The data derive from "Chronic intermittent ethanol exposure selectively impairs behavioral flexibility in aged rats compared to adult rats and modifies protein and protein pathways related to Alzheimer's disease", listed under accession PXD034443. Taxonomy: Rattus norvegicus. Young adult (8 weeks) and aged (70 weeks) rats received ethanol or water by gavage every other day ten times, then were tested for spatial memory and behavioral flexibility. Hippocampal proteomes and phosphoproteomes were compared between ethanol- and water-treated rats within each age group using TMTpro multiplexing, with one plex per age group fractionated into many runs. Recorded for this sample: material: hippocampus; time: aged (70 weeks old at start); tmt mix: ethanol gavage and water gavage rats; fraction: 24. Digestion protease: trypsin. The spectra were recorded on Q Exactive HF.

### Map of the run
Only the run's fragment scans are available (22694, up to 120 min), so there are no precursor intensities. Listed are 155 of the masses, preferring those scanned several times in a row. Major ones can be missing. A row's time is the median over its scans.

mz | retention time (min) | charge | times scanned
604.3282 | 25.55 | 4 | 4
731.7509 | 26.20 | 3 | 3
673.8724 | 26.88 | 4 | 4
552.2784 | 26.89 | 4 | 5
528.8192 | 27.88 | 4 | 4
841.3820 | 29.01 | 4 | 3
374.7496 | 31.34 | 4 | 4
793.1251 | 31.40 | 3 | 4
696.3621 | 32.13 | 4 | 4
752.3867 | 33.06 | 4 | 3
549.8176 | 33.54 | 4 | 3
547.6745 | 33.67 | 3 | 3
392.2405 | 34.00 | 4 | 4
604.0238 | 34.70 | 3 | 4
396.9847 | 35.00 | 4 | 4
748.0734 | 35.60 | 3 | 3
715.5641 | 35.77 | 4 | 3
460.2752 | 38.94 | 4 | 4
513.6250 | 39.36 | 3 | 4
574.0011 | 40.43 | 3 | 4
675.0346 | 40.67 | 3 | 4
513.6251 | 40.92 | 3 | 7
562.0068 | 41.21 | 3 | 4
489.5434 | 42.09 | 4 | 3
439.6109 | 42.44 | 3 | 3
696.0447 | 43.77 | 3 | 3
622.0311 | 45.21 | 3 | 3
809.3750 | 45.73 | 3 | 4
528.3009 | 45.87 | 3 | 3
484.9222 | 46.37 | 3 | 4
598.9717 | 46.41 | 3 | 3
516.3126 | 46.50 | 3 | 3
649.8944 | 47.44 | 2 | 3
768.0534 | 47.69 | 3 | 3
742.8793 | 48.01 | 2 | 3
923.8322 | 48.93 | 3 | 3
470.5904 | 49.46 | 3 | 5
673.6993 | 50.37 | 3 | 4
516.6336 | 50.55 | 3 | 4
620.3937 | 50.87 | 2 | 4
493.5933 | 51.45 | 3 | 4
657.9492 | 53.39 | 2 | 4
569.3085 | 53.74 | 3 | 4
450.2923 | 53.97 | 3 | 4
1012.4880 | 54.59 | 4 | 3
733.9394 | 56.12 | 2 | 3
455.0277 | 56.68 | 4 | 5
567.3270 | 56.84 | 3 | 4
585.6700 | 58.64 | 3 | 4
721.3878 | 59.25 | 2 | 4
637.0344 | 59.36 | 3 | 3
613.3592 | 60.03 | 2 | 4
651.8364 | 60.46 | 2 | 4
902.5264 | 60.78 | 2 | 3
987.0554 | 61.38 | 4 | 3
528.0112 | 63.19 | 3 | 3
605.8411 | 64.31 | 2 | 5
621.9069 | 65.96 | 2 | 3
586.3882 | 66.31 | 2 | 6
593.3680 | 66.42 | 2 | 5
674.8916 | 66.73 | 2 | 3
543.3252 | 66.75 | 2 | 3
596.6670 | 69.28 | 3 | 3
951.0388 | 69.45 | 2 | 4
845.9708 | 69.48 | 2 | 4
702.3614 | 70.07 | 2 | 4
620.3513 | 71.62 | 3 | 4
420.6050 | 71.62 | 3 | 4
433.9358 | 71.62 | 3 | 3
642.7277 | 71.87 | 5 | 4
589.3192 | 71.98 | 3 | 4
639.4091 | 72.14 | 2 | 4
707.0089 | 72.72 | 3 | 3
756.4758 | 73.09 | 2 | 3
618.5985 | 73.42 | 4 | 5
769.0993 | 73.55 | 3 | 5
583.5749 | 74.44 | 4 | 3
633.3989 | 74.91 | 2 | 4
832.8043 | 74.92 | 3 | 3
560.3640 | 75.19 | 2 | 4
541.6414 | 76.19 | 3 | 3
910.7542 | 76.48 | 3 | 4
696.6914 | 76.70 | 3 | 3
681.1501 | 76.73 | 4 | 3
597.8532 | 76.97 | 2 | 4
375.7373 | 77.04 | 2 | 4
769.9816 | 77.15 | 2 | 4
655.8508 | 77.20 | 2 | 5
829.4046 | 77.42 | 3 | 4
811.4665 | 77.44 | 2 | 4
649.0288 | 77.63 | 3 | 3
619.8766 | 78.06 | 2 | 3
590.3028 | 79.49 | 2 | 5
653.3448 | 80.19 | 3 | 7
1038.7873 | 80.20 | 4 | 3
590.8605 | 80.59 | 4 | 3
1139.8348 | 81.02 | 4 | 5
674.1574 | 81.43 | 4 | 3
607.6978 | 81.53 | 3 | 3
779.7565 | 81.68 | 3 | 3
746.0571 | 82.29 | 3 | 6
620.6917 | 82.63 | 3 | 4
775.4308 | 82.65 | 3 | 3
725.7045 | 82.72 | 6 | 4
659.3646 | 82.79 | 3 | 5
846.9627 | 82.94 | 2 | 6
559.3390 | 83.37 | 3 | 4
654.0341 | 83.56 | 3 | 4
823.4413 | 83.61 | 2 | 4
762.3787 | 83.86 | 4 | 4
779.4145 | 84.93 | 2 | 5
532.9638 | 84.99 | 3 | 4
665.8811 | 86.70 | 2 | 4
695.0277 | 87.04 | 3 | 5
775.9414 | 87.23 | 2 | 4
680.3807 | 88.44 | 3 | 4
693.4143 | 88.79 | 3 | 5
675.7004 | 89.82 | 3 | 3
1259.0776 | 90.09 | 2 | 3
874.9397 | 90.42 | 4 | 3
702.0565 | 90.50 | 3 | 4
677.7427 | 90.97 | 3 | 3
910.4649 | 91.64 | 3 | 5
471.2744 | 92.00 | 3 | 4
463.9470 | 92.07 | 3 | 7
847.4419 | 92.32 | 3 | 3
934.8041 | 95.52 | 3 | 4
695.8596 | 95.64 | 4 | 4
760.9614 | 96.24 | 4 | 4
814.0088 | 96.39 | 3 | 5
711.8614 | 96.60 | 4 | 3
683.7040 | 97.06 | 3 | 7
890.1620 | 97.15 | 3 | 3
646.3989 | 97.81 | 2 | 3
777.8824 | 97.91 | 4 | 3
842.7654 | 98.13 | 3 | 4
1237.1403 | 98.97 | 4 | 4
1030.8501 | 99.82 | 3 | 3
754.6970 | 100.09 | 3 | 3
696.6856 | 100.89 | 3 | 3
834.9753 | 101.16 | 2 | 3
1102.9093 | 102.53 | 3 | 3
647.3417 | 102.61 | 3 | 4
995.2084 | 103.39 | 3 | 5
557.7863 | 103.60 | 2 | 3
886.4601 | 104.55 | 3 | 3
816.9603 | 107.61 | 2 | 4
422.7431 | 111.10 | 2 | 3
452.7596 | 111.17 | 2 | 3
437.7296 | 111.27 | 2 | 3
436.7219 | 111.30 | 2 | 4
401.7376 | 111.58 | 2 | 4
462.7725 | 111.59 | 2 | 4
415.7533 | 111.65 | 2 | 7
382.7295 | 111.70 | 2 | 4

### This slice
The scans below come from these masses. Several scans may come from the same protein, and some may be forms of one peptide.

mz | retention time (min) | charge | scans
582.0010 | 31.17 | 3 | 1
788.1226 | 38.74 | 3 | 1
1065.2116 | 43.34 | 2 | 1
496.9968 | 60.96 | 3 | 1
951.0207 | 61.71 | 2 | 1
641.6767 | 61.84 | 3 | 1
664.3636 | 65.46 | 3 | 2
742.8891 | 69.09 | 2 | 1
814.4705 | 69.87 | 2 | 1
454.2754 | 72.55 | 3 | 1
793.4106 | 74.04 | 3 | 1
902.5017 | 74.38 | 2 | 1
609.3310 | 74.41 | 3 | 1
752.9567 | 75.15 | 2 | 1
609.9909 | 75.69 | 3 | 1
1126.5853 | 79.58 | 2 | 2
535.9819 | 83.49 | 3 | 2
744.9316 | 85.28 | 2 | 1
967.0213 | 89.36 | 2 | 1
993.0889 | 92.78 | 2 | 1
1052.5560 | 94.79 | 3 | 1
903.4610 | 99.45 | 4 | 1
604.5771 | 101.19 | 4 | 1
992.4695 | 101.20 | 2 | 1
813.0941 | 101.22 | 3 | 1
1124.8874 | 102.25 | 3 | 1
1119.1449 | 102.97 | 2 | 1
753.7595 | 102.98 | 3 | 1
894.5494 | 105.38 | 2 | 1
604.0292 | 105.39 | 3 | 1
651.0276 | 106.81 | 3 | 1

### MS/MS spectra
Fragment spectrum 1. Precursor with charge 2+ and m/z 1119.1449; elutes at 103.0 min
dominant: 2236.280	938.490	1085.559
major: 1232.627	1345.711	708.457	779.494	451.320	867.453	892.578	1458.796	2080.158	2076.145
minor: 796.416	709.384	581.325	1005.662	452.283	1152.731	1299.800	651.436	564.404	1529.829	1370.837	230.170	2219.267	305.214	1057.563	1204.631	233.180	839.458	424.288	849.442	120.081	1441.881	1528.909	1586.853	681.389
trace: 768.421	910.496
Peptide matches: {"(tmtpro)-FEQSAAFFLLAGSLK(tmtpro)": 0.99}
Peak labels: 451.320 -> y1 +K(tmtpro), 564.404 -> y2 +L, 651.436 -> y3 +S, 708.457 -> y4 +G, 779.494 -> y5 +A, 892.578 -> y6 +L, 1005.662 -> y7 +L, 1152.731 -> y8 +F, 1299.800 -> y9 +F, 1370.837 -> y10 +A, 1441.881 -> y11 +A, 1528.909 -> y12 +S, 452.283 -> b1 +(tmtpro)-F, 581.325 -> b2 +E, 709.384 -> b3 +Q, 796.416 -> b4 +S, 867.453 -> b5 +A, 938.490 -> b6 +A, 1085.559 -> b7 +F, 1232.627 -> b8 +F, 1345.711 -> b9 +L, 1458.796 -> b10 +L, 1529.829 -> b11 +A, 1586.853 -> b12 +G, 849.442 -> b5-H2O, 424.288 -> a1, 681.389 -> a3, 768.421 -> a4, 839.458 -> a5, 910.496 -> a6, 1057.563 -> a7, 1204.631 -> a8, 120.081 -> Imm-F, 305.214 -> whole tag

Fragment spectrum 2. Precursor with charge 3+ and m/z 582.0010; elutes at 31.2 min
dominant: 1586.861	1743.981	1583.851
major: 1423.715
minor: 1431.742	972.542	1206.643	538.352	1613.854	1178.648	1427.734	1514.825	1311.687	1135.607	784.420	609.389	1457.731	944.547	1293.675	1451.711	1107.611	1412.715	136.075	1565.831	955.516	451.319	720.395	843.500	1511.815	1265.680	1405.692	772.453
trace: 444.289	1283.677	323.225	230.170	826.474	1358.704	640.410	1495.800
Peptide matches: {"(tmtpro)-RPVGEEYASK(tmtpro)": 0.99}
Peak labels: 451.319 -> y1 +K(tmtpro), 538.352 -> y2 +S, 609.389 -> y3 +A, 772.453 -> y4 +Y, 1283.677 -> y9, 843.500 -> b5, 972.542 -> b6 +E, 1135.607 -> b7 +Y, 1206.643 -> b8 +A, 1293.675 -> b9 +S, 640.410 -> b3-NH3, 826.474 -> b5-NH3, 955.516 -> b6-NH3, 944.547 -> a6, 1107.611 -> a7, 1178.648 -> a8, 1265.680 -> a9, 1743.981 -> p, 136.075 -> Imm-Y

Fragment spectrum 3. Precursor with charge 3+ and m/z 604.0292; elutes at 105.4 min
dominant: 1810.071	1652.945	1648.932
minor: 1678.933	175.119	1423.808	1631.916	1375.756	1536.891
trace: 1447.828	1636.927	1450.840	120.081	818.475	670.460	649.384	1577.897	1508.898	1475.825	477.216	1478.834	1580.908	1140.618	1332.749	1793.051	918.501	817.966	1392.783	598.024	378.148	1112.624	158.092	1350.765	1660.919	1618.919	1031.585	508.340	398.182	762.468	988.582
Peptide matches: {"(tmtpro)-ISGSILNELIGLVR with a sodium ion in place of a proton (+21.982 Da); the site is not settled": 0.40}
Peak labels: 175.119 -> y1 +R, 670.460 -> y6, 1392.783 -> y13, 649.384 -> b4, 762.468 -> b5 +I, 1140.618 -> b8 +LNE(na), 1423.808 -> b11 +LIG, 1536.891 -> b12 +L, 158.092 -> y1-NH3, 918.501 -> y8-NH3, 1031.585 -> y9-NH3, 1375.756 -> y13-NH3, 1112.624 -> a8, 1508.898 -> a12, 598.024 -> p-H2O^3+, 1810.071 -> p

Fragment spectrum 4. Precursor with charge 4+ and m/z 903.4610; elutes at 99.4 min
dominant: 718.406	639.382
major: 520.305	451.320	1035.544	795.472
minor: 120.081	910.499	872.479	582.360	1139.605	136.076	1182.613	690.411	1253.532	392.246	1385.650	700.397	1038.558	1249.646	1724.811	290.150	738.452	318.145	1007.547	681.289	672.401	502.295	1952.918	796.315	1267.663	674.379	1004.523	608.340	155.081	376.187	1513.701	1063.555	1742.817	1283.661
Peptide matches: {"(tmtpro)-SQPTPGYFTDDQTLDFLLQTQDGVGMK(tmtpro)": 0.99}
Peak labels: 451.320 -> y1 +K(tmtpro), 582.360 -> y2 +M, 639.382 -> y3 +G, 738.452 -> y4 +V, 795.472 -> y5 +G, 910.499 -> y6 +D, 1038.558 -> y7 +Q, 1139.605 -> y8 +T, 1267.663 -> y9 +Q, 392.246 -> b1 +(tmtpro)-S, 520.305 -> b2 +Q, 718.406 -> b4 +PT, 872.479 -> b6 +PG, 1035.544 -> b7 +Y, 1182.613 -> b8 +F, 1283.661 -> b9 +T, 1513.701 -> b11 +DD, 1742.817 -> b13 +QT, 1249.646 -> y9-H2O, 502.295 -> b2-H2O, 700.397 -> b4-H2O, 1724.811 -> b13-H2O, 1952.918 -> b15-H2O, 690.411 -> a4, 1007.547 -> a7, 155.081 -> int(PG), 318.145 -> int(PGY), 376.187 -> int(LDF), 681.289 -> int(PGYFTD), 120.081 -> Imm-F, 136.076 -> Imm-Y

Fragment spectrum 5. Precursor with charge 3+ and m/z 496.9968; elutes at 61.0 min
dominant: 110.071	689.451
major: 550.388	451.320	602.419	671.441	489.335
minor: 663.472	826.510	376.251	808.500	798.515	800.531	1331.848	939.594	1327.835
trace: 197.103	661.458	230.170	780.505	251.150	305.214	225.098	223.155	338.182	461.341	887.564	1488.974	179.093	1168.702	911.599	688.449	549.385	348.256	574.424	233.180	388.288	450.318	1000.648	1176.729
Peptide matches: {"(tmtpro)-AILSHLVK(tmtpro)": 0.99}
Peak labels: 451.320 -> y1 +K(tmtpro), 550.388 -> y2 +V, 663.472 -> y3 +L, 800.531 -> y4 +H, 887.564 -> y5 +S, 1000.648 -> y6 +L, 376.251 -> b1 +(tmtpro)-A, 489.335 -> b2 +I, 602.419 -> b3 +L, 689.451 -> b4 +S, 826.510 -> b5 +H, 939.594 -> b6 +L, 671.441 -> b4-H2O, 808.500 -> b5-H2O, 348.256 -> a1, 461.341 -> a2, 574.424 -> a3, 661.458 -> a4, 798.515 -> a5, 911.599 -> a6, 1488.974 -> p, 197.103 -> int(SH-CO), 223.155 -> int(HL-CO), 225.098 -> int(SH), 251.150 -> int(HL), 338.182 -> int(LSH), 110.071 -> Imm-H, 305.214 -> whole tag

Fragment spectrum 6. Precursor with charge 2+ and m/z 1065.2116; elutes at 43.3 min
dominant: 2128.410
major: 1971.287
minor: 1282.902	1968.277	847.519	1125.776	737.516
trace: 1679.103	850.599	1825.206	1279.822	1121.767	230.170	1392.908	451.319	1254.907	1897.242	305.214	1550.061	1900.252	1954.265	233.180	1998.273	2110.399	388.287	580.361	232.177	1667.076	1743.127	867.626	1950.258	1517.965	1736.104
Peptide matches: {"(tmtpro)-K(tmtpro)LK(tmtpro)PGLEK(tmtpro)": 0.99}
Peak labels: 451.319 -> y1 +K(tmtpro), 580.361 -> y2 +E, 847.519 -> y5 +PGL, 1279.822 -> y6 +K(tmtpro), 1392.908 -> y7 +L, 737.516 -> b1 +(tmtpro)-K(tmtpro), 850.599 -> b2 +L, 1282.902 -> b3 +K(tmtpro), 1550.061 -> b6 +PGL, 1679.103 -> b7 +E, 1254.907 -> a3, 305.214 -> whole tag

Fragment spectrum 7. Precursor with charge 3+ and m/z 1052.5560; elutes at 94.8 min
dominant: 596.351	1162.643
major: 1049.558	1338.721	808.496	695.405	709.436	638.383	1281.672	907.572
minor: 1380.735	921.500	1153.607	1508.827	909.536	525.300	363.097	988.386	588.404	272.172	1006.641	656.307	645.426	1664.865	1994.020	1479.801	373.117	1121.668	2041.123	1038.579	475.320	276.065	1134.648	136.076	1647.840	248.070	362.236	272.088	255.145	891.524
Peptide matches: {"(tmtpro)-GYLGPEQLPDC(cam)LK(ac)GC(cam)DVVVIPAGVPR": 0.90}
Peak labels: 272.172 -> y2 +PR, 596.351 -> y6, 709.436 -> y7 +I, 907.572 -> y9 +VV, 1006.641 -> y10 +V, 1121.668 -> y11 +D, 1338.721 -> y13 +GC(cam), 1508.827 -> y14 +K(ac), 1994.020 -> y18, 362.236 -> b1 +(tmtpro)-G, 525.300 -> b2 +Y, 638.383 -> b3 +L, 695.405 -> b4 +G, 921.500 -> b6 +PE, 1049.558 -> b7 +Q, 1162.643 -> b8 +L, 1647.840 -> b12, 255.145 -> y2-NH3, 1134.648 -> a8, 248.070 -> int(DC(cam)-CO), 276.065 -> int(DC(cam)), 373.117 -> int(PDC(cam)), 656.307 -> int(PDC(cam)LK(ac)), 136.076 -> Imm-Y

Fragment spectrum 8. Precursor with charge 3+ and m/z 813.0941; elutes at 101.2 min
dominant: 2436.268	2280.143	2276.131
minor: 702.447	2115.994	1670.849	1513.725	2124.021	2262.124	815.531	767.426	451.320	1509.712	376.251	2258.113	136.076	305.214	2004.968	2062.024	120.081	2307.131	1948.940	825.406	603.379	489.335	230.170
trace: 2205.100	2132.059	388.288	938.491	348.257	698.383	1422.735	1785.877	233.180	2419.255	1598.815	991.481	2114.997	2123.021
Peptide matches: no confident match

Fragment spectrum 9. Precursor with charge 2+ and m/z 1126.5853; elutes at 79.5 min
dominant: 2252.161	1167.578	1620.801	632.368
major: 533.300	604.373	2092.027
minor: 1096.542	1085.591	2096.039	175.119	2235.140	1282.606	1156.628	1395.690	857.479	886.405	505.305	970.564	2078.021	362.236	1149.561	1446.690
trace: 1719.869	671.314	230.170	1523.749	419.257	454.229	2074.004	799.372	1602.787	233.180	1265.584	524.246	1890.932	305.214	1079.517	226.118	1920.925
Peptide matches: {"(tmtpro)-GGNVPQLDAPISQFYADR": 0.99}
Peak labels: 175.119 -> y1 +R, 524.246 -> y4 +YAD, 671.314 -> y5 +F, 799.372 -> y6 +Q, 886.405 -> y7 +S, 1096.542 -> y9 +PI, 1167.578 -> y10 +A, 1282.606 -> y11 +D, 1395.690 -> y12 +L, 1523.749 -> y13 +Q, 1620.801 -> y14 +P, 1719.869 -> y15 +V, 1890.932 -> y17 +GN, 362.236 -> b1 +(tmtpro)-G, 419.257 -> b2 +G, 533.300 -> b3 +N, 632.368 -> b4 +V, 857.479 -> b6 +PQ, 970.564 -> b7 +L, 1085.591 -> b8 +D, 1156.628 -> b9 +A, 1079.517 -> y9-NH3, 1149.561 -> y10-H2O, 1265.584 -> y11-NH3, 1602.787 -> y14-H2O, 505.305 -> a3, 604.373 -> a4, 2252.161 -> p, 226.118 -> int(PQ), 454.229 -> int(PQLD), 305.214 -> whole tag

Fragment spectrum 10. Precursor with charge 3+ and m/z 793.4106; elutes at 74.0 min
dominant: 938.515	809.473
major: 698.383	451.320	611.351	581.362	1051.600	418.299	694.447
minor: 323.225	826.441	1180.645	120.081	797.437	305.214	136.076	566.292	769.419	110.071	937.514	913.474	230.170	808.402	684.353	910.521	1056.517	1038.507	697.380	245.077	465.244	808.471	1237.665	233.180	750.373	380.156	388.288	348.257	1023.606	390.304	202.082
Peptide matches: {"(tmtpro)-LYLDELEGGGNSGASC(cam)K(tmtpro)": 0.99}
Peak labels: 451.320 -> y1 +K(tmtpro), 611.351 -> y2 +C(cam), 698.383 -> y3 +S, 769.419 -> y4 +A, 826.441 -> y5 +G, 913.474 -> y6 +S, 418.299 -> b1 +(tmtpro)-L, 581.362 -> b2 +Y, 694.447 -> b3 +L, 809.473 -> b4 +D, 938.515 -> b5 +E, 1051.600 -> b6 +L, 1180.645 -> b7 +E, 1237.665 -> b8 +G, 390.304 -> a1, 910.521 -> a5, 1023.606 -> a6, 202.082 -> int(NS), 245.077 -> int(DE), 136.076 -> Imm-Y, 305.214 -> whole tag

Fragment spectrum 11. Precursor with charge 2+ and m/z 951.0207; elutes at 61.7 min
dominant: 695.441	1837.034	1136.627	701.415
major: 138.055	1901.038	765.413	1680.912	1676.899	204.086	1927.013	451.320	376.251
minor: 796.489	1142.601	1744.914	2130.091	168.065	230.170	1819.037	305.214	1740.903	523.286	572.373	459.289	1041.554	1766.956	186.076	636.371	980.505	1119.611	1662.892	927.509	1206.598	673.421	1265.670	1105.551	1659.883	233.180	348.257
Peptide matches: {"(tmtpro)-AM(ox)LEPENTPFK(tmtpro)": 0.99}
Peak labels: 451.320 -> y1 +K(tmtpro), 695.441 -> y3 +PF, 796.489 -> y4 +T, 1136.627 -> y7 +PEN, 1265.670 -> y8 +E, 376.251 -> b1 +(tmtpro)-A, 523.286 -> b2 +M(ox), 636.371 -> b3 +L, 765.413 -> b4 +E, 1105.551 -> b7 +PEN, 1206.598 -> b8 +T, 459.289 -> b2-CH4SO, 572.373 -> b3-CH4SO, 701.415 -> b4-CH4SO, 927.509 -> b6-CH4SO, 1041.554 -> b7-CH4SO, 1142.601 -> b8-CH4SO, 348.257 -> a1, 1901.038 -> p, 305.214 -> whole tag

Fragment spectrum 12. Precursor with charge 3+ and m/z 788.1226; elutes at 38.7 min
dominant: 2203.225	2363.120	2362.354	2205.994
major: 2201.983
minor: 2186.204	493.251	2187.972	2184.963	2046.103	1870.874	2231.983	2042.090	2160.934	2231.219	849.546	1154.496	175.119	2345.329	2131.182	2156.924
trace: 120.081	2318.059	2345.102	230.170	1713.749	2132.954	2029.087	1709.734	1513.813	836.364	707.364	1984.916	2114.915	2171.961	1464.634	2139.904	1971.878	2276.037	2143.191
Peptide matches: {"(tmtpro)-QEFEK(tmtpro)QDELK(tmtpro)R": 0.60}
Peak labels: 175.119 -> y1 +R, 849.546 -> y4 +ELK(tmtpro), 1513.813 -> b7, 2362.354 -> p, 120.081 -> Imm-F

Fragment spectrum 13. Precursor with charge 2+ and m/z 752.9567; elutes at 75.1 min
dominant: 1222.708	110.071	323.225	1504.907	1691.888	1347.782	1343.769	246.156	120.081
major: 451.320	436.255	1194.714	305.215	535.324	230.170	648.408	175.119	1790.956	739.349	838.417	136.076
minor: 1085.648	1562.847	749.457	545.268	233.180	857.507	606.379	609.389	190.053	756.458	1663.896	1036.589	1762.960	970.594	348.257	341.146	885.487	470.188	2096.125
Peptide matches: {"(tmtpro)-MVLTFSAK(tmtpro)": 0.99}
Peak labels: 451.320 -> y1 +K(tmtpro), 609.389 -> y3 +SA, 756.458 -> y4 +F, 857.507 -> y5 +T, 970.594 -> y6 +L, 436.255 -> b1 +(tmtpro)-M, 535.324 -> b2 +V, 648.408 -> b3 +L, 749.457 -> b4 +T, 1036.589 -> b7-H2O, 1504.907 -> p, 120.081 -> Imm-F, 305.215 -> whole tag

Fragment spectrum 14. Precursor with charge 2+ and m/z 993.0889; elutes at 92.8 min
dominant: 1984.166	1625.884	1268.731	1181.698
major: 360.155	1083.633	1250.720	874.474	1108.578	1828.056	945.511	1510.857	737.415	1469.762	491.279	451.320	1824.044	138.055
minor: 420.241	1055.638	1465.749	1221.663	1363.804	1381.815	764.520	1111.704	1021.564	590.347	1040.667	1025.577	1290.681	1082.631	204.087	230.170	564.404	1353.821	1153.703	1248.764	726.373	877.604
Peptide matches: {"(tmtpro)-ADVFHAYLSLLK(tmtpro)": 0.98}
Peak labels: 451.320 -> y1 +K(tmtpro), 564.404 -> y2 +L, 764.520 -> y4 +SL, 877.604 -> y5 +L, 1040.667 -> y6 +Y, 1111.704 -> y7 +A, 1248.764 -> y8 +H, 491.279 -> b2 +(tmtpro)-AD, 590.347 -> b3 +V, 737.415 -> b4 +F, 874.474 -> b5 +H, 945.511 -> b6 +A, 1108.578 -> b7 +Y, 1221.663 -> b8 +L, 1290.681 -> b9-H2O

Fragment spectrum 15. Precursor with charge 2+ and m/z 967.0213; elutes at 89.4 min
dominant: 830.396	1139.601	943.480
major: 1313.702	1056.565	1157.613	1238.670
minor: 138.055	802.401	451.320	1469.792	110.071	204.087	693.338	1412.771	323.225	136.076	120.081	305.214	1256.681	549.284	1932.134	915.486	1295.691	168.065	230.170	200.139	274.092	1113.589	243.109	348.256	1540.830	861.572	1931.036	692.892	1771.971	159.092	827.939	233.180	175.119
Peptide matches: {"(tmtpro)-EDGSHILTVGVGANIF": 0.99}
Peak labels: 549.284 -> b2 +(tmtpro)-ED, 693.338 -> b4 +GS, 830.396 -> b5 +H, 943.480 -> b6 +I, 1056.565 -> b7 +L, 1157.613 -> b8 +T, 1256.681 -> b9 +V, 1313.702 -> b10 +G, 1412.771 -> b11 +V, 1469.792 -> b12 +G, 1540.830 -> b13 +A, 827.939 -> b14^2+ +N, 1139.601 -> b8-H2O, 1238.670 -> b9-H2O, 1295.691 -> b10-H2O, 802.401 -> a5, 915.486 -> a6, 243.109 -> int(GAN), 110.071 -> Imm-H, 120.081 -> Imm-F, 305.214 -> whole tag

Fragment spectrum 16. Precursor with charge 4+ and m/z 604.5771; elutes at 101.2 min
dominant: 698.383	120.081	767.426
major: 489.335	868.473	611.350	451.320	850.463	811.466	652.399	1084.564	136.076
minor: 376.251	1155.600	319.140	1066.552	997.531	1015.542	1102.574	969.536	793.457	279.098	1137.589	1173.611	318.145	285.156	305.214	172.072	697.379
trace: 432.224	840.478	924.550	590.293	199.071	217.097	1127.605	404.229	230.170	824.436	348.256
Peptide matches: {"(tmtpro)-ALYDTFSAFGNILSC(cam)K(tmtpro)": 0.99}
Peak labels: 451.320 -> y1 +K(tmtpro), 611.350 -> y2 +C(cam), 698.383 -> y3 +S, 811.466 -> y4 +L, 924.550 -> y5 +I, 376.251 -> b1 +(tmtpro)-A, 489.335 -> b2 +L, 652.399 -> b3 +Y, 767.426 -> b4 +D, 868.473 -> b5 +T, 1015.542 -> b6 +F, 1102.574 -> b7 +S, 1173.611 -> b8 +A, 793.457 -> y4-H2O, 850.463 -> b5-H2O, 997.531 -> b6-H2O, 1084.564 -> b7-H2O, 1155.600 -> b8-H2O, 348.256 -> a1, 840.478 -> a5, 172.072 -> int(GN), 279.098 -> int(YD), 285.156 -> int(GNI), 319.140 -> int(FGN), 432.224 -> int(FGNI), 120.081 -> Imm-F, 136.076 -> Imm-Y, 305.214 -> whole tag

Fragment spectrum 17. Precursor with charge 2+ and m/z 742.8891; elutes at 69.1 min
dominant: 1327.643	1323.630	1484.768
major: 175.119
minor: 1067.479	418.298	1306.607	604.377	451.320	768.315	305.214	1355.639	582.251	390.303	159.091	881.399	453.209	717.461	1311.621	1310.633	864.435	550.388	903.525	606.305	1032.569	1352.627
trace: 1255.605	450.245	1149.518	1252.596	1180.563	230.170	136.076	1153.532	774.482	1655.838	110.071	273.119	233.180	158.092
Peptide matches: {"(tmtpro)-IWIGEEYDR": 0.99}
Peak labels: 175.119 -> y1 +R, 453.209 -> y3 +YD, 582.251 -> y4 +E, 768.315 -> y6 +GE, 881.399 -> y7 +I, 1067.479 -> y8 +W, 418.298 -> b1 +(tmtpro)-I, 604.377 -> b2 +W, 717.461 -> b3 +I, 774.482 -> b4 +G, 903.525 -> b5 +E, 1032.569 -> b6 +E, 158.092 -> y1-NH3, 273.119 -> y2-NH3, 390.303 -> a1, 1484.768 -> p, 136.076 -> Imm-Y, 159.091 -> Imm-W, 305.214 -> whole tag

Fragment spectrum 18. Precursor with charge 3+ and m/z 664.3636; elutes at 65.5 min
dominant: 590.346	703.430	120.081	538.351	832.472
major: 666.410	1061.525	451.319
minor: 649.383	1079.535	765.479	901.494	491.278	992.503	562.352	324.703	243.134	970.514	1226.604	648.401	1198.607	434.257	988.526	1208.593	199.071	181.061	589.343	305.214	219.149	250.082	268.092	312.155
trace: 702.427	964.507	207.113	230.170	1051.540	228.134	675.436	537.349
Peptide matches: {"(tmtpro)-EGVIEC(cam)SFVQSK(tmtpro)": 0.99}
Peak labels: 451.319 -> y1 +K(tmtpro), 538.351 -> y2 +S, 666.410 -> y3 +Q, 765.479 -> y4 +V, 434.257 -> b1 +(tmtpro)-E, 491.278 -> b2 +G, 590.346 -> b3 +V, 703.430 -> b4 +I, 832.472 -> b5 +E, 992.503 -> b6 +C(cam), 1079.535 -> b7 +S, 1226.604 -> b8 +F, 648.401 -> y3-H2O, 649.383 -> y3-NH3, 324.703 -> y3-H2O^2+, 1061.525 -> b7-H2O, 1208.593 -> b8-H2O, 562.352 -> a3, 675.436 -> a4, 964.507 -> a6, 1051.540 -> a7, 1198.607 -> a8, 228.134 -> int(VQ), 243.134 -> int(IE), 120.081 -> Imm-F, 305.214 -> whole tag

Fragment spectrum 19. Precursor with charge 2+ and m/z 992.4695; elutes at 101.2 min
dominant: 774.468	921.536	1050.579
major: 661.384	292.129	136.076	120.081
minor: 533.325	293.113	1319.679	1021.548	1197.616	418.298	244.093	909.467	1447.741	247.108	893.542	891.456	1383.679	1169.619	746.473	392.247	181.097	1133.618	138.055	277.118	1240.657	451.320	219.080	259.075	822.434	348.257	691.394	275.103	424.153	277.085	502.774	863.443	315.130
Peptide matches: {"(tmtpro)-LDQLFEM(ox)ADQYQY": 0.99}
Peak labels: 418.298 -> b1 +(tmtpro)-L, 533.325 -> b2 +D, 661.384 -> b3 +Q, 774.468 -> b4 +L, 921.536 -> b5 +F, 1050.579 -> b6 +E, 1197.616 -> b7 +M(ox), 1383.679 -> b9 +AD, 292.129 -> y2-H2O, 293.113 -> y2-NH3, 1133.618 -> b7-CH4SO, 1319.679 -> b9-CH4SO, 1447.741 -> b10-CH4SO, 746.473 -> a4, 893.542 -> a5, 1169.619 -> a7, 219.080 -> int(M(ox)A), 244.093 -> int(DQ), 259.075 -> int(EM(ox)-H2O), 277.085 -> int(EM(ox)), 277.118 -> int(FE), 315.130 -> int(ADQ), 424.153 -> int(FEM(ox)), 120.081 -> Imm-F, 136.076 -> Imm-Y

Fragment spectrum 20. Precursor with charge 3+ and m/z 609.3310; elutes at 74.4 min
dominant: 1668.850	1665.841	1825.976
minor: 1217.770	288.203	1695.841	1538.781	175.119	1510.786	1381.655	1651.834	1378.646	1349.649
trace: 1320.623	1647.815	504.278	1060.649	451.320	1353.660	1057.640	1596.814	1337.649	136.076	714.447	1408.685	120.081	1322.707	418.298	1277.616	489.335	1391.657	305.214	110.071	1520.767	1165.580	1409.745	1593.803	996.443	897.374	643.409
Peptide matches: {"(tmtpro)-IAPGAVVC(cam)VESEIR with a sodium ion in place of a proton (+21.982 Da) (unlocalised)": 0.90}
Peak labels: 175.119 -> y1 +R, 288.203 -> y2 +I, 504.278 -> y4 +SE, 1337.649 -> y12, 1408.685 -> y13 +A, 418.298 -> b1 +(tmtpro)-I, 489.335 -> b2 +A, 643.409 -> b4 +PG, 714.447 -> b5 +A, 1322.707 -> b10, 1409.745 -> b11 +S, 1538.781 -> b12 +E, 897.374 -> y7-NH3, 996.443 -> y8-NH3, 1320.623 -> y12-NH3, 1391.657 -> y13-NH3, 1520.767 -> b12-H2O, 1510.786 -> a12, 1825.976 -> p, 305.214 -> whole tag

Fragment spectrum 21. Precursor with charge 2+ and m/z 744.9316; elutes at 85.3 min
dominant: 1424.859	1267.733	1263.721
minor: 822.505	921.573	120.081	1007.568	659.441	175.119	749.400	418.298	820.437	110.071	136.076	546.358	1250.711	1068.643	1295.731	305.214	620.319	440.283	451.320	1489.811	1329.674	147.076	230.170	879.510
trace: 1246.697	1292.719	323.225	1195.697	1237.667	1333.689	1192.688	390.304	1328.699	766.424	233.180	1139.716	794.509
Peptide matches: {"(tmtpro)-LQLYVFVM(ox)R": 0.99}
Peak labels: 175.119 -> y1 +R, 418.298 -> b1 +(tmtpro)-L, 546.358 -> b2 +Q, 659.441 -> b3 +L, 822.505 -> b4 +Y, 921.573 -> b5 +V, 1068.643 -> b6 +F, 766.424 -> y6-CH4SO, 879.510 -> y7-CH4SO, 1007.568 -> y8-CH4SO, 390.304 -> a1, 794.509 -> a4, 120.081 -> Imm-F, 136.076 -> Imm-Y, 305.214 -> whole tag

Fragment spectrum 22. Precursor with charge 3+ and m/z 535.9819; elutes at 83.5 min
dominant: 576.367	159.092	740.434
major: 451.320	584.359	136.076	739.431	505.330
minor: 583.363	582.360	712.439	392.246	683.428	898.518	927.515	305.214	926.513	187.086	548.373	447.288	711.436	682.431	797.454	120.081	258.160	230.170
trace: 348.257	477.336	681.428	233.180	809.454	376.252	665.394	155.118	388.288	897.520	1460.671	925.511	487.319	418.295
Peptide matches: {"(tmtpro)-SLAYWVMK(tmtpro)": 0.99}
Peak labels: 451.320 -> y1 +K(tmtpro), 582.360 -> y2 +M, 681.428 -> y3 +V, 392.246 -> b1 +(tmtpro)-S, 505.330 -> b2 +L, 576.367 -> b3 +A, 739.431 -> b4 +Y, 925.511 -> b5 +W, 487.319 -> b2-H2O, 477.336 -> a2, 548.373 -> a3, 711.436 -> a4, 897.520 -> a5, 136.076 -> Imm-Y, 159.092 -> Imm-W, 305.214 -> whole tag

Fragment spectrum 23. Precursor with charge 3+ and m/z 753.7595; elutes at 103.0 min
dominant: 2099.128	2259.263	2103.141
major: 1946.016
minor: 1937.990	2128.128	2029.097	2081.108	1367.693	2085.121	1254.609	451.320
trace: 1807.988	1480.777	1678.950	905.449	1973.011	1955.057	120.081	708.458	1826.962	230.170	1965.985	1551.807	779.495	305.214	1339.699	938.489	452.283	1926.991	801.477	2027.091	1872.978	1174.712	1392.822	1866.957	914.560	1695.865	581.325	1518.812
Peptide matches: no reliable match

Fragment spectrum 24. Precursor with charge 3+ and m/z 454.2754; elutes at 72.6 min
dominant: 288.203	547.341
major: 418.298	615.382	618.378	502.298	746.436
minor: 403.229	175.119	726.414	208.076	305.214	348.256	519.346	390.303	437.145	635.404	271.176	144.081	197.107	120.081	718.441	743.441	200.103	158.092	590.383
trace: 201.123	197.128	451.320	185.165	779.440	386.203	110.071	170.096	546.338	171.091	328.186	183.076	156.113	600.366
Peptide matches: {"(tmtpro)-LEAQLVDLR": 0.99}
Peak labels: 175.119 -> y1 +R, 288.203 -> y2 +L, 403.229 -> y3 +D, 502.298 -> y4 +V, 615.382 -> y5 +L, 743.441 -> y6 +Q, 418.298 -> b1 +(tmtpro)-L, 547.341 -> b2 +E, 618.378 -> b3 +A, 746.436 -> b4 +Q, 158.092 -> y1-NH3, 271.176 -> y2-NH3, 386.203 -> y3-NH3, 726.414 -> y6-NH3, 600.366 -> b3-H2O, 390.303 -> a1, 519.346 -> a2, 590.383 -> a3, 718.441 -> a4, 200.103 -> int(AQ), 328.186 -> int(LVD), 305.214 -> whole tag

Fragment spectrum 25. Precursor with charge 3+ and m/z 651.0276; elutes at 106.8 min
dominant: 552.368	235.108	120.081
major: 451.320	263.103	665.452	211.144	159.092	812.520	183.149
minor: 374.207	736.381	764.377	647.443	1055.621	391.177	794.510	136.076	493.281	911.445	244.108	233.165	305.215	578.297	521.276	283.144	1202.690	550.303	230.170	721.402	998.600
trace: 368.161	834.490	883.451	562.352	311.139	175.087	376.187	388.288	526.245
Peptide matches: {"DFLPLYFGWFLTK(tmtpro)": 0.99}
Peak labels: 451.320 -> y1 +K(tmtpro), 552.368 -> y2 +T, 665.452 -> y3 +L, 812.520 -> y4 +F, 998.600 -> y5 +W, 1055.621 -> y6 +G, 1202.690 -> y7 +F, 263.103 -> b2 +DF, 376.187 -> b3 +L, 647.443 -> y3-H2O, 794.510 -> y4-H2O, 235.108 -> a2, 183.149 -> int(LP-CO), 211.144 -> int(LP), 244.108 -> int(GW), 283.144 -> int(YF-CO), 311.139 -> int(YF), 368.161 -> int(YFG), 374.207 -> int(PLY), 391.177 -> int(FGW), 521.276 -> int(PLYF), 578.297 -> int(PLYFG), 764.377 -> int(PLYFGW), 120.081 -> Imm-F, 136.076 -> Imm-Y, 159.092 -> Imm-W, 305.215 -> whole tag

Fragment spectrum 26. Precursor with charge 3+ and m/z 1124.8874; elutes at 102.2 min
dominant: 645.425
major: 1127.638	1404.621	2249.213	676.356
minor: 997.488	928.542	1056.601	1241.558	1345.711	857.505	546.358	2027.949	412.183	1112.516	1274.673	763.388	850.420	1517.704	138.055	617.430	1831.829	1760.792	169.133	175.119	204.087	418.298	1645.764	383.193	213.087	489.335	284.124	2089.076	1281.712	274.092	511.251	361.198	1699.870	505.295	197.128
Peptide matches: {"(tmtpro)-LAGVPDAQAM(ox)APVADQLYEDFSSPFAWR": 0.99}
Peak labels: 175.119 -> y1 +R, 361.198 -> y2 +W, 676.356 -> y5 +PFA, 763.388 -> y6 +S, 850.420 -> y7 +S, 997.488 -> y8 +F, 1112.516 -> y9 +D, 1241.558 -> y10 +E, 1404.621 -> y11 +Y, 1517.704 -> y12 +L, 1645.764 -> y13 +Q, 1760.792 -> y14 +D, 1831.829 -> y15 +A, 2027.949 -> y17 +PV, 418.298 -> b1 +(tmtpro)-L, 489.335 -> b2 +A, 546.358 -> b3 +G, 645.425 -> b4 +V, 857.505 -> b6 +PD, 928.542 -> b7 +A, 1056.601 -> b8 +Q, 1127.638 -> b9 +A, 1274.673 -> b10 +M(ox), 1345.711 -> b11 +A, 1281.712 -> b11-CH4SO, 617.430 -> a4, 169.133 -> int(VP-CO), 197.128 -> int(VP), 213.087 -> int(PD), 284.124 -> int(PDA), 383.193 -> int(VPDA), 412.183 -> int(PDAQ), 511.251 -> int(PVADQ)

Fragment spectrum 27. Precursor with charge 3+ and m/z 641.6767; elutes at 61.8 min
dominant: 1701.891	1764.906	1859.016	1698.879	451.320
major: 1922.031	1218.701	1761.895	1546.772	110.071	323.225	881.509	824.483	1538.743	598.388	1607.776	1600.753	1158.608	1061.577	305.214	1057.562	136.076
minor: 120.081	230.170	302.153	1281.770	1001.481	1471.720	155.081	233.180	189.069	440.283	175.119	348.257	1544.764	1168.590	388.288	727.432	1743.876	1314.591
Peptide matches: {"(tmtpro)-AM(ox)LEPENTPFK(tmtpro) with a sodium ion in place of a proton (+21.982 Da) (unlocalised)": 0.30}
Peak labels: 451.320 -> y1 +K(tmtpro), 598.388 -> y2 +F, 1061.577 -> y6, 1158.608 -> y7 +P, 348.257 -> a1, 120.081 -> Imm-F, 305.214 -> whole tag

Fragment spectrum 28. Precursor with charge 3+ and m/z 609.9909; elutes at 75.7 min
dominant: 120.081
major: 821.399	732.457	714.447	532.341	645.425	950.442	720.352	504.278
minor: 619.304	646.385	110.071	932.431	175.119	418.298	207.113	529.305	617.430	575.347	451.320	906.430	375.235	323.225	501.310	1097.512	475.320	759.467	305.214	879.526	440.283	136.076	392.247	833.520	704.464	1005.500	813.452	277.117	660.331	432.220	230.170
Peptide matches: {"(tmtpro)-GVNAIVYM(ox)IDAADR": 0.90}
Peak labels: 175.119 -> y1 +R, 432.220 -> y4 +AAD, 660.331 -> y6 +ID, 575.347 -> b3 +(tmtpro)-GVN, 646.385 -> b4 +A, 759.467 -> b5 +I, 906.430 -> y8-CH4SO, 1005.500 -> y9-CH4SO, 136.076 -> Imm-Y, 305.214 -> whole tag

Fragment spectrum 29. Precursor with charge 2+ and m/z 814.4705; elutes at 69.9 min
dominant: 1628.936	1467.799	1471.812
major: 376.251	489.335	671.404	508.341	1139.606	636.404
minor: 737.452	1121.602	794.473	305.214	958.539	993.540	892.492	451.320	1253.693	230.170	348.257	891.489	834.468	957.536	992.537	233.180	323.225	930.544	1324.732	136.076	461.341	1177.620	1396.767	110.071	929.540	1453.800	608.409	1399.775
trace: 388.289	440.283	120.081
Peptide matches: {"(tmtpro)-AIFTGYYGK(tmtpro)": 0.99}
Peak labels: 451.320 -> y1 +K(tmtpro), 508.341 -> y2 +G, 671.404 -> y3 +Y, 834.468 -> y4 +Y, 891.489 -> y5 +G, 992.537 -> y6 +T, 1139.606 -> y7 +F, 376.251 -> b1 +(tmtpro)-A, 489.335 -> b2 +I, 636.404 -> b3 +F, 737.452 -> b4 +T, 794.473 -> b5 +G, 957.536 -> b6 +Y, 1177.620 -> b8 +YG, 1121.602 -> y7-H2O, 348.257 -> a1, 461.341 -> a2, 608.409 -> a3, 929.540 -> a6, 120.081 -> Imm-F, 136.076 -> Imm-Y, 305.214 -> whole tag

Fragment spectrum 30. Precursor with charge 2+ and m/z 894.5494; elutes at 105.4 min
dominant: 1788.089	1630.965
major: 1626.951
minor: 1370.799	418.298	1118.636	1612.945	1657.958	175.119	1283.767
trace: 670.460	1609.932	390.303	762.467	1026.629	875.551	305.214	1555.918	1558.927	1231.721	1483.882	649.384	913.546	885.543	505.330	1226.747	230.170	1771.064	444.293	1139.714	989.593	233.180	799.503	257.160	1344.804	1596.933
Peptide matches: {"(tmtpro)-ISGSILNELIGLVR": 0.99}
Peak labels: 175.119 -> y1 +R, 444.293 -> y4 +GLV, 670.460 -> y6 +LI, 799.503 -> y7 +E, 913.546 -> y8 +N, 1026.629 -> y9 +L, 1139.714 -> y10 +I, 1226.747 -> y11 +S, 1283.767 -> y12 +G, 1370.799 -> y13 +S, 418.298 -> b1 +(tmtpro)-I, 505.330 -> b2 +S, 649.384 -> b4 +GS, 762.467 -> b5 +I, 875.551 -> b6 +L, 989.593 -> b7 +N, 1118.636 -> b8 +E, 1231.721 -> b9 +L, 1344.804 -> b10 +I, 257.160 -> y2-NH3, 390.303 -> a1, 885.543 -> p-H2O^2+, 1788.089 -> p, 305.214 -> whole tag

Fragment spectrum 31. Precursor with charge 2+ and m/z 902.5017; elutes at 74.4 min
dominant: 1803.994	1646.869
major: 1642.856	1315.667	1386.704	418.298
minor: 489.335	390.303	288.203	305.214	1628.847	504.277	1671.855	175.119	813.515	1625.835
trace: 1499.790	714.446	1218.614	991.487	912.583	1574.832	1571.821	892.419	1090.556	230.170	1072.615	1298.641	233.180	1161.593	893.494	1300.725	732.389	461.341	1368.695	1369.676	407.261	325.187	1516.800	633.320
Against scan 20, the neutral mass is about 21.98 Da lighter. Recurring here: that scan's b1, b2, b5, y1, y2 and y4. Moved by the same mass: that scan's b10 to 1300.725, b12 to 1516.800, y12 to 1315.667, y13 to 1386.704.
Peptide matches: {"(tmtpro)-IAPGAVVC(cam)VESEIR": 0.99}
Peak labels: 175.119 -> y1 +R, 288.203 -> y2 +I, 504.277 -> y4 +SE, 633.320 -> y5 +E, 732.389 -> y6 +V, 892.419 -> y7 +C(cam), 991.487 -> y8 +V, 1090.556 -> y9 +V, 1161.593 -> y10 +A, 1218.614 -> y11 +G, 1315.667 -> y12 +P, 1386.704 -> y13 +A, 418.298 -> b1 +(tmtpro)-I, 489.335 -> b2 +A, 714.446 -> b5 +PGA, 813.515 -> b6 +V, 912.583 -> b7 +V, 1072.615 -> b8 +C(cam), 1300.725 -> b10 +VE, 1516.800 -> b12 +SE, 1298.641 -> y12-NH3, 1368.695 -> y13-H2O, 1369.676 -> y13-NH3, 390.303 -> a1, 461.341 -> a2, 893.494 -> p-H2O^2+, 1803.994 -> p, 325.187 -> int(PGAV), 305.214 -> whole tag

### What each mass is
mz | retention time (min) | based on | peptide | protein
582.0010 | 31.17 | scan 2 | (tmtpro)-RPVGEEYASK(tmtpro) | Hdhd3
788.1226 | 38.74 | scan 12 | (tmtpro)-QEFEK(tmtpro)QDELK(tmtpro)R (uncertain) | Cand1, if the peptide is right
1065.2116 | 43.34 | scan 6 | (tmtpro)-K(tmtpro)LK(tmtpro)PGLEK(tmtpro) | Cnp
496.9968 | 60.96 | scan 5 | (tmtpro)-AILSHLVK(tmtpro) | Dmxl2
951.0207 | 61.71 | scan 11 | (tmtpro)-AM(ox)LEPENTPFK(tmtpro) | Dmxl2
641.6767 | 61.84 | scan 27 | (tmtpro)-AM(ox)LEPENTPFK(tmtpro) with a sodium ion in place of a proton (+21.982 Da); the site is not settled (only a guess) | Dmxl2, if the peptide is right
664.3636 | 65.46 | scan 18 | (tmtpro)-EGVIEC(cam)SFVQSK(tmtpro) | Mdh2
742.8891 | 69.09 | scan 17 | (tmtpro)-IWIGEEYDR | Dmxl2
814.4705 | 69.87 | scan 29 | (tmtpro)-AIFTGYYGK(tmtpro) | Cnp
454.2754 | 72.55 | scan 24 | (tmtpro)-LEAQLVDLR | Gopc
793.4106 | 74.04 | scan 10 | (tmtpro)-LYLDELEGGGNSGASC(cam)K(tmtpro) | Gopc
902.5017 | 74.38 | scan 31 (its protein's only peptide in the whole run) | (tmtpro)-IAPGAVVC(cam)VESEIR | Dctn6 (rests on one peptide)
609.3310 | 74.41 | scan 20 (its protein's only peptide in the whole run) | (tmtpro)-IAPGAVVC(cam)VESEIR and a sodium ion in place of a proton (+21.982 Da), position not fixed by the fragments | Dctn6 (rests on one peptide)
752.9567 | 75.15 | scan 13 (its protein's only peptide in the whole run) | (tmtpro)-MVLTFSAK(tmtpro) | Ndufs4 (rests on one peptide)
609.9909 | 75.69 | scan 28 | (tmtpro)-GVNAIVYM(ox)IDAADR | Arl8b
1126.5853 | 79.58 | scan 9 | (tmtpro)-GGNVPQLDAPISQFYADR | a variant or close relative of Cadps
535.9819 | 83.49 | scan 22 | (tmtpro)-SLAYWVMK(tmtpro) | Dmxl2
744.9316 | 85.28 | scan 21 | (tmtpro)-LQLYVFVM(ox)R | Cadps
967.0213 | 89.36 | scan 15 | (tmtpro)-EDGSHILTVGVGANIF | Dmxl2
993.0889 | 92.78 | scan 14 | (tmtpro)-ADVFHAYLSLLK(tmtpro) | Cand1
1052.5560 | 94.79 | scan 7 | (tmtpro)-GYLGPEQLPDC(cam)LK(ac)GC(cam)DVVVIPAGVPR | Mdh2
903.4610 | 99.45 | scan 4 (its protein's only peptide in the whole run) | (tmtpro)-SQPTPGYFTDDQTLDFLLQTQDGVGMK(tmtpro) | Fam234b (rests on one peptide)
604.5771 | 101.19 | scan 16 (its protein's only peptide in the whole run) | (tmtpro)-ALYDTFSAFGNILSC(cam)K(tmtpro) | Pabpc1 (rests on one peptide)
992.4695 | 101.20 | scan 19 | (tmtpro)-LDQLFEM(ox)ADQYQY | Cnp
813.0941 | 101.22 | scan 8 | unassigned | -
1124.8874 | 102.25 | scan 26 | (tmtpro)-LAGVPDAQAM(ox)APVADQLYEDFSSPFAWR | Hdhd3
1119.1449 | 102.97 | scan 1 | (tmtpro)-FEQSAAFFLLAGSLK(tmtpro) | Dmxl2
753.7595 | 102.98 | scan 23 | unassigned | -
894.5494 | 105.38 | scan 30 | (tmtpro)-ISGSILNELIGLVR | Cand1
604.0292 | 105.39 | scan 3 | (tmtpro)-ISGSILNELIGLVR + a sodium ion in place of a proton (+21.982 Da) (site open) (only a guess) | Cand1, if the peptide is right
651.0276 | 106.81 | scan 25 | DFLPLYFGWFLTK(tmtpro) | Cnp

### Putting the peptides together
- Scans 1, 5, 11, 15, 17 and 22: 6 peptides of Dmx-like 2 (Dmxl2, F1M3W5). These scans cover residues 1179-1194, 1367-1374, 1722-1736, 1800-1807, 2591-2601 and 2719-2727 of its 3056 residues. Scan 27 may belong here too.
- Scans 2 and 26: 2 peptides of Haloacid dehalogenase-like hydrolase domain-containing protein 3 (Hdhd3, A6J7V3). These scans cover residues 23-32 and 85-112 of its 251 residues.
- Scans 6, 19, 25 and 29: 4 peptides of 2',3'-cyclic-nucleotide 3'-phosphodiesterase (Cnp, P13233). These scans cover residues 130-142, 175-195 and 391-399 of its 420 residues.
- Scans 7 and 18: 2 peptides of Malate dehydrogenase, mitochondrial (Mdh2, P04636). These scans cover residues 79-104 and 270-281 of its 338 residues.
- Scans 9 and 21: 2 peptides of Calcium-dependent secretion activator 1 (Cadps, Q62717) or of its close relatives.
- Scans 10 and 24: 2 peptides of Golgi-associated PDZ and coiled-coil motif-containing protein (Gopc, A0A8I5ZTW6). These scans cover residues 95-103 and 394-410 of its 463 residues.
- Scans 14 and 30: 2 peptides of Cullin-associated NEDD8-dissociated protein 1 (Cand1, P97536). These scans cover residues 392-403 and 730-743 of its 1230 residues. Scans 3 and 12 may belong here too.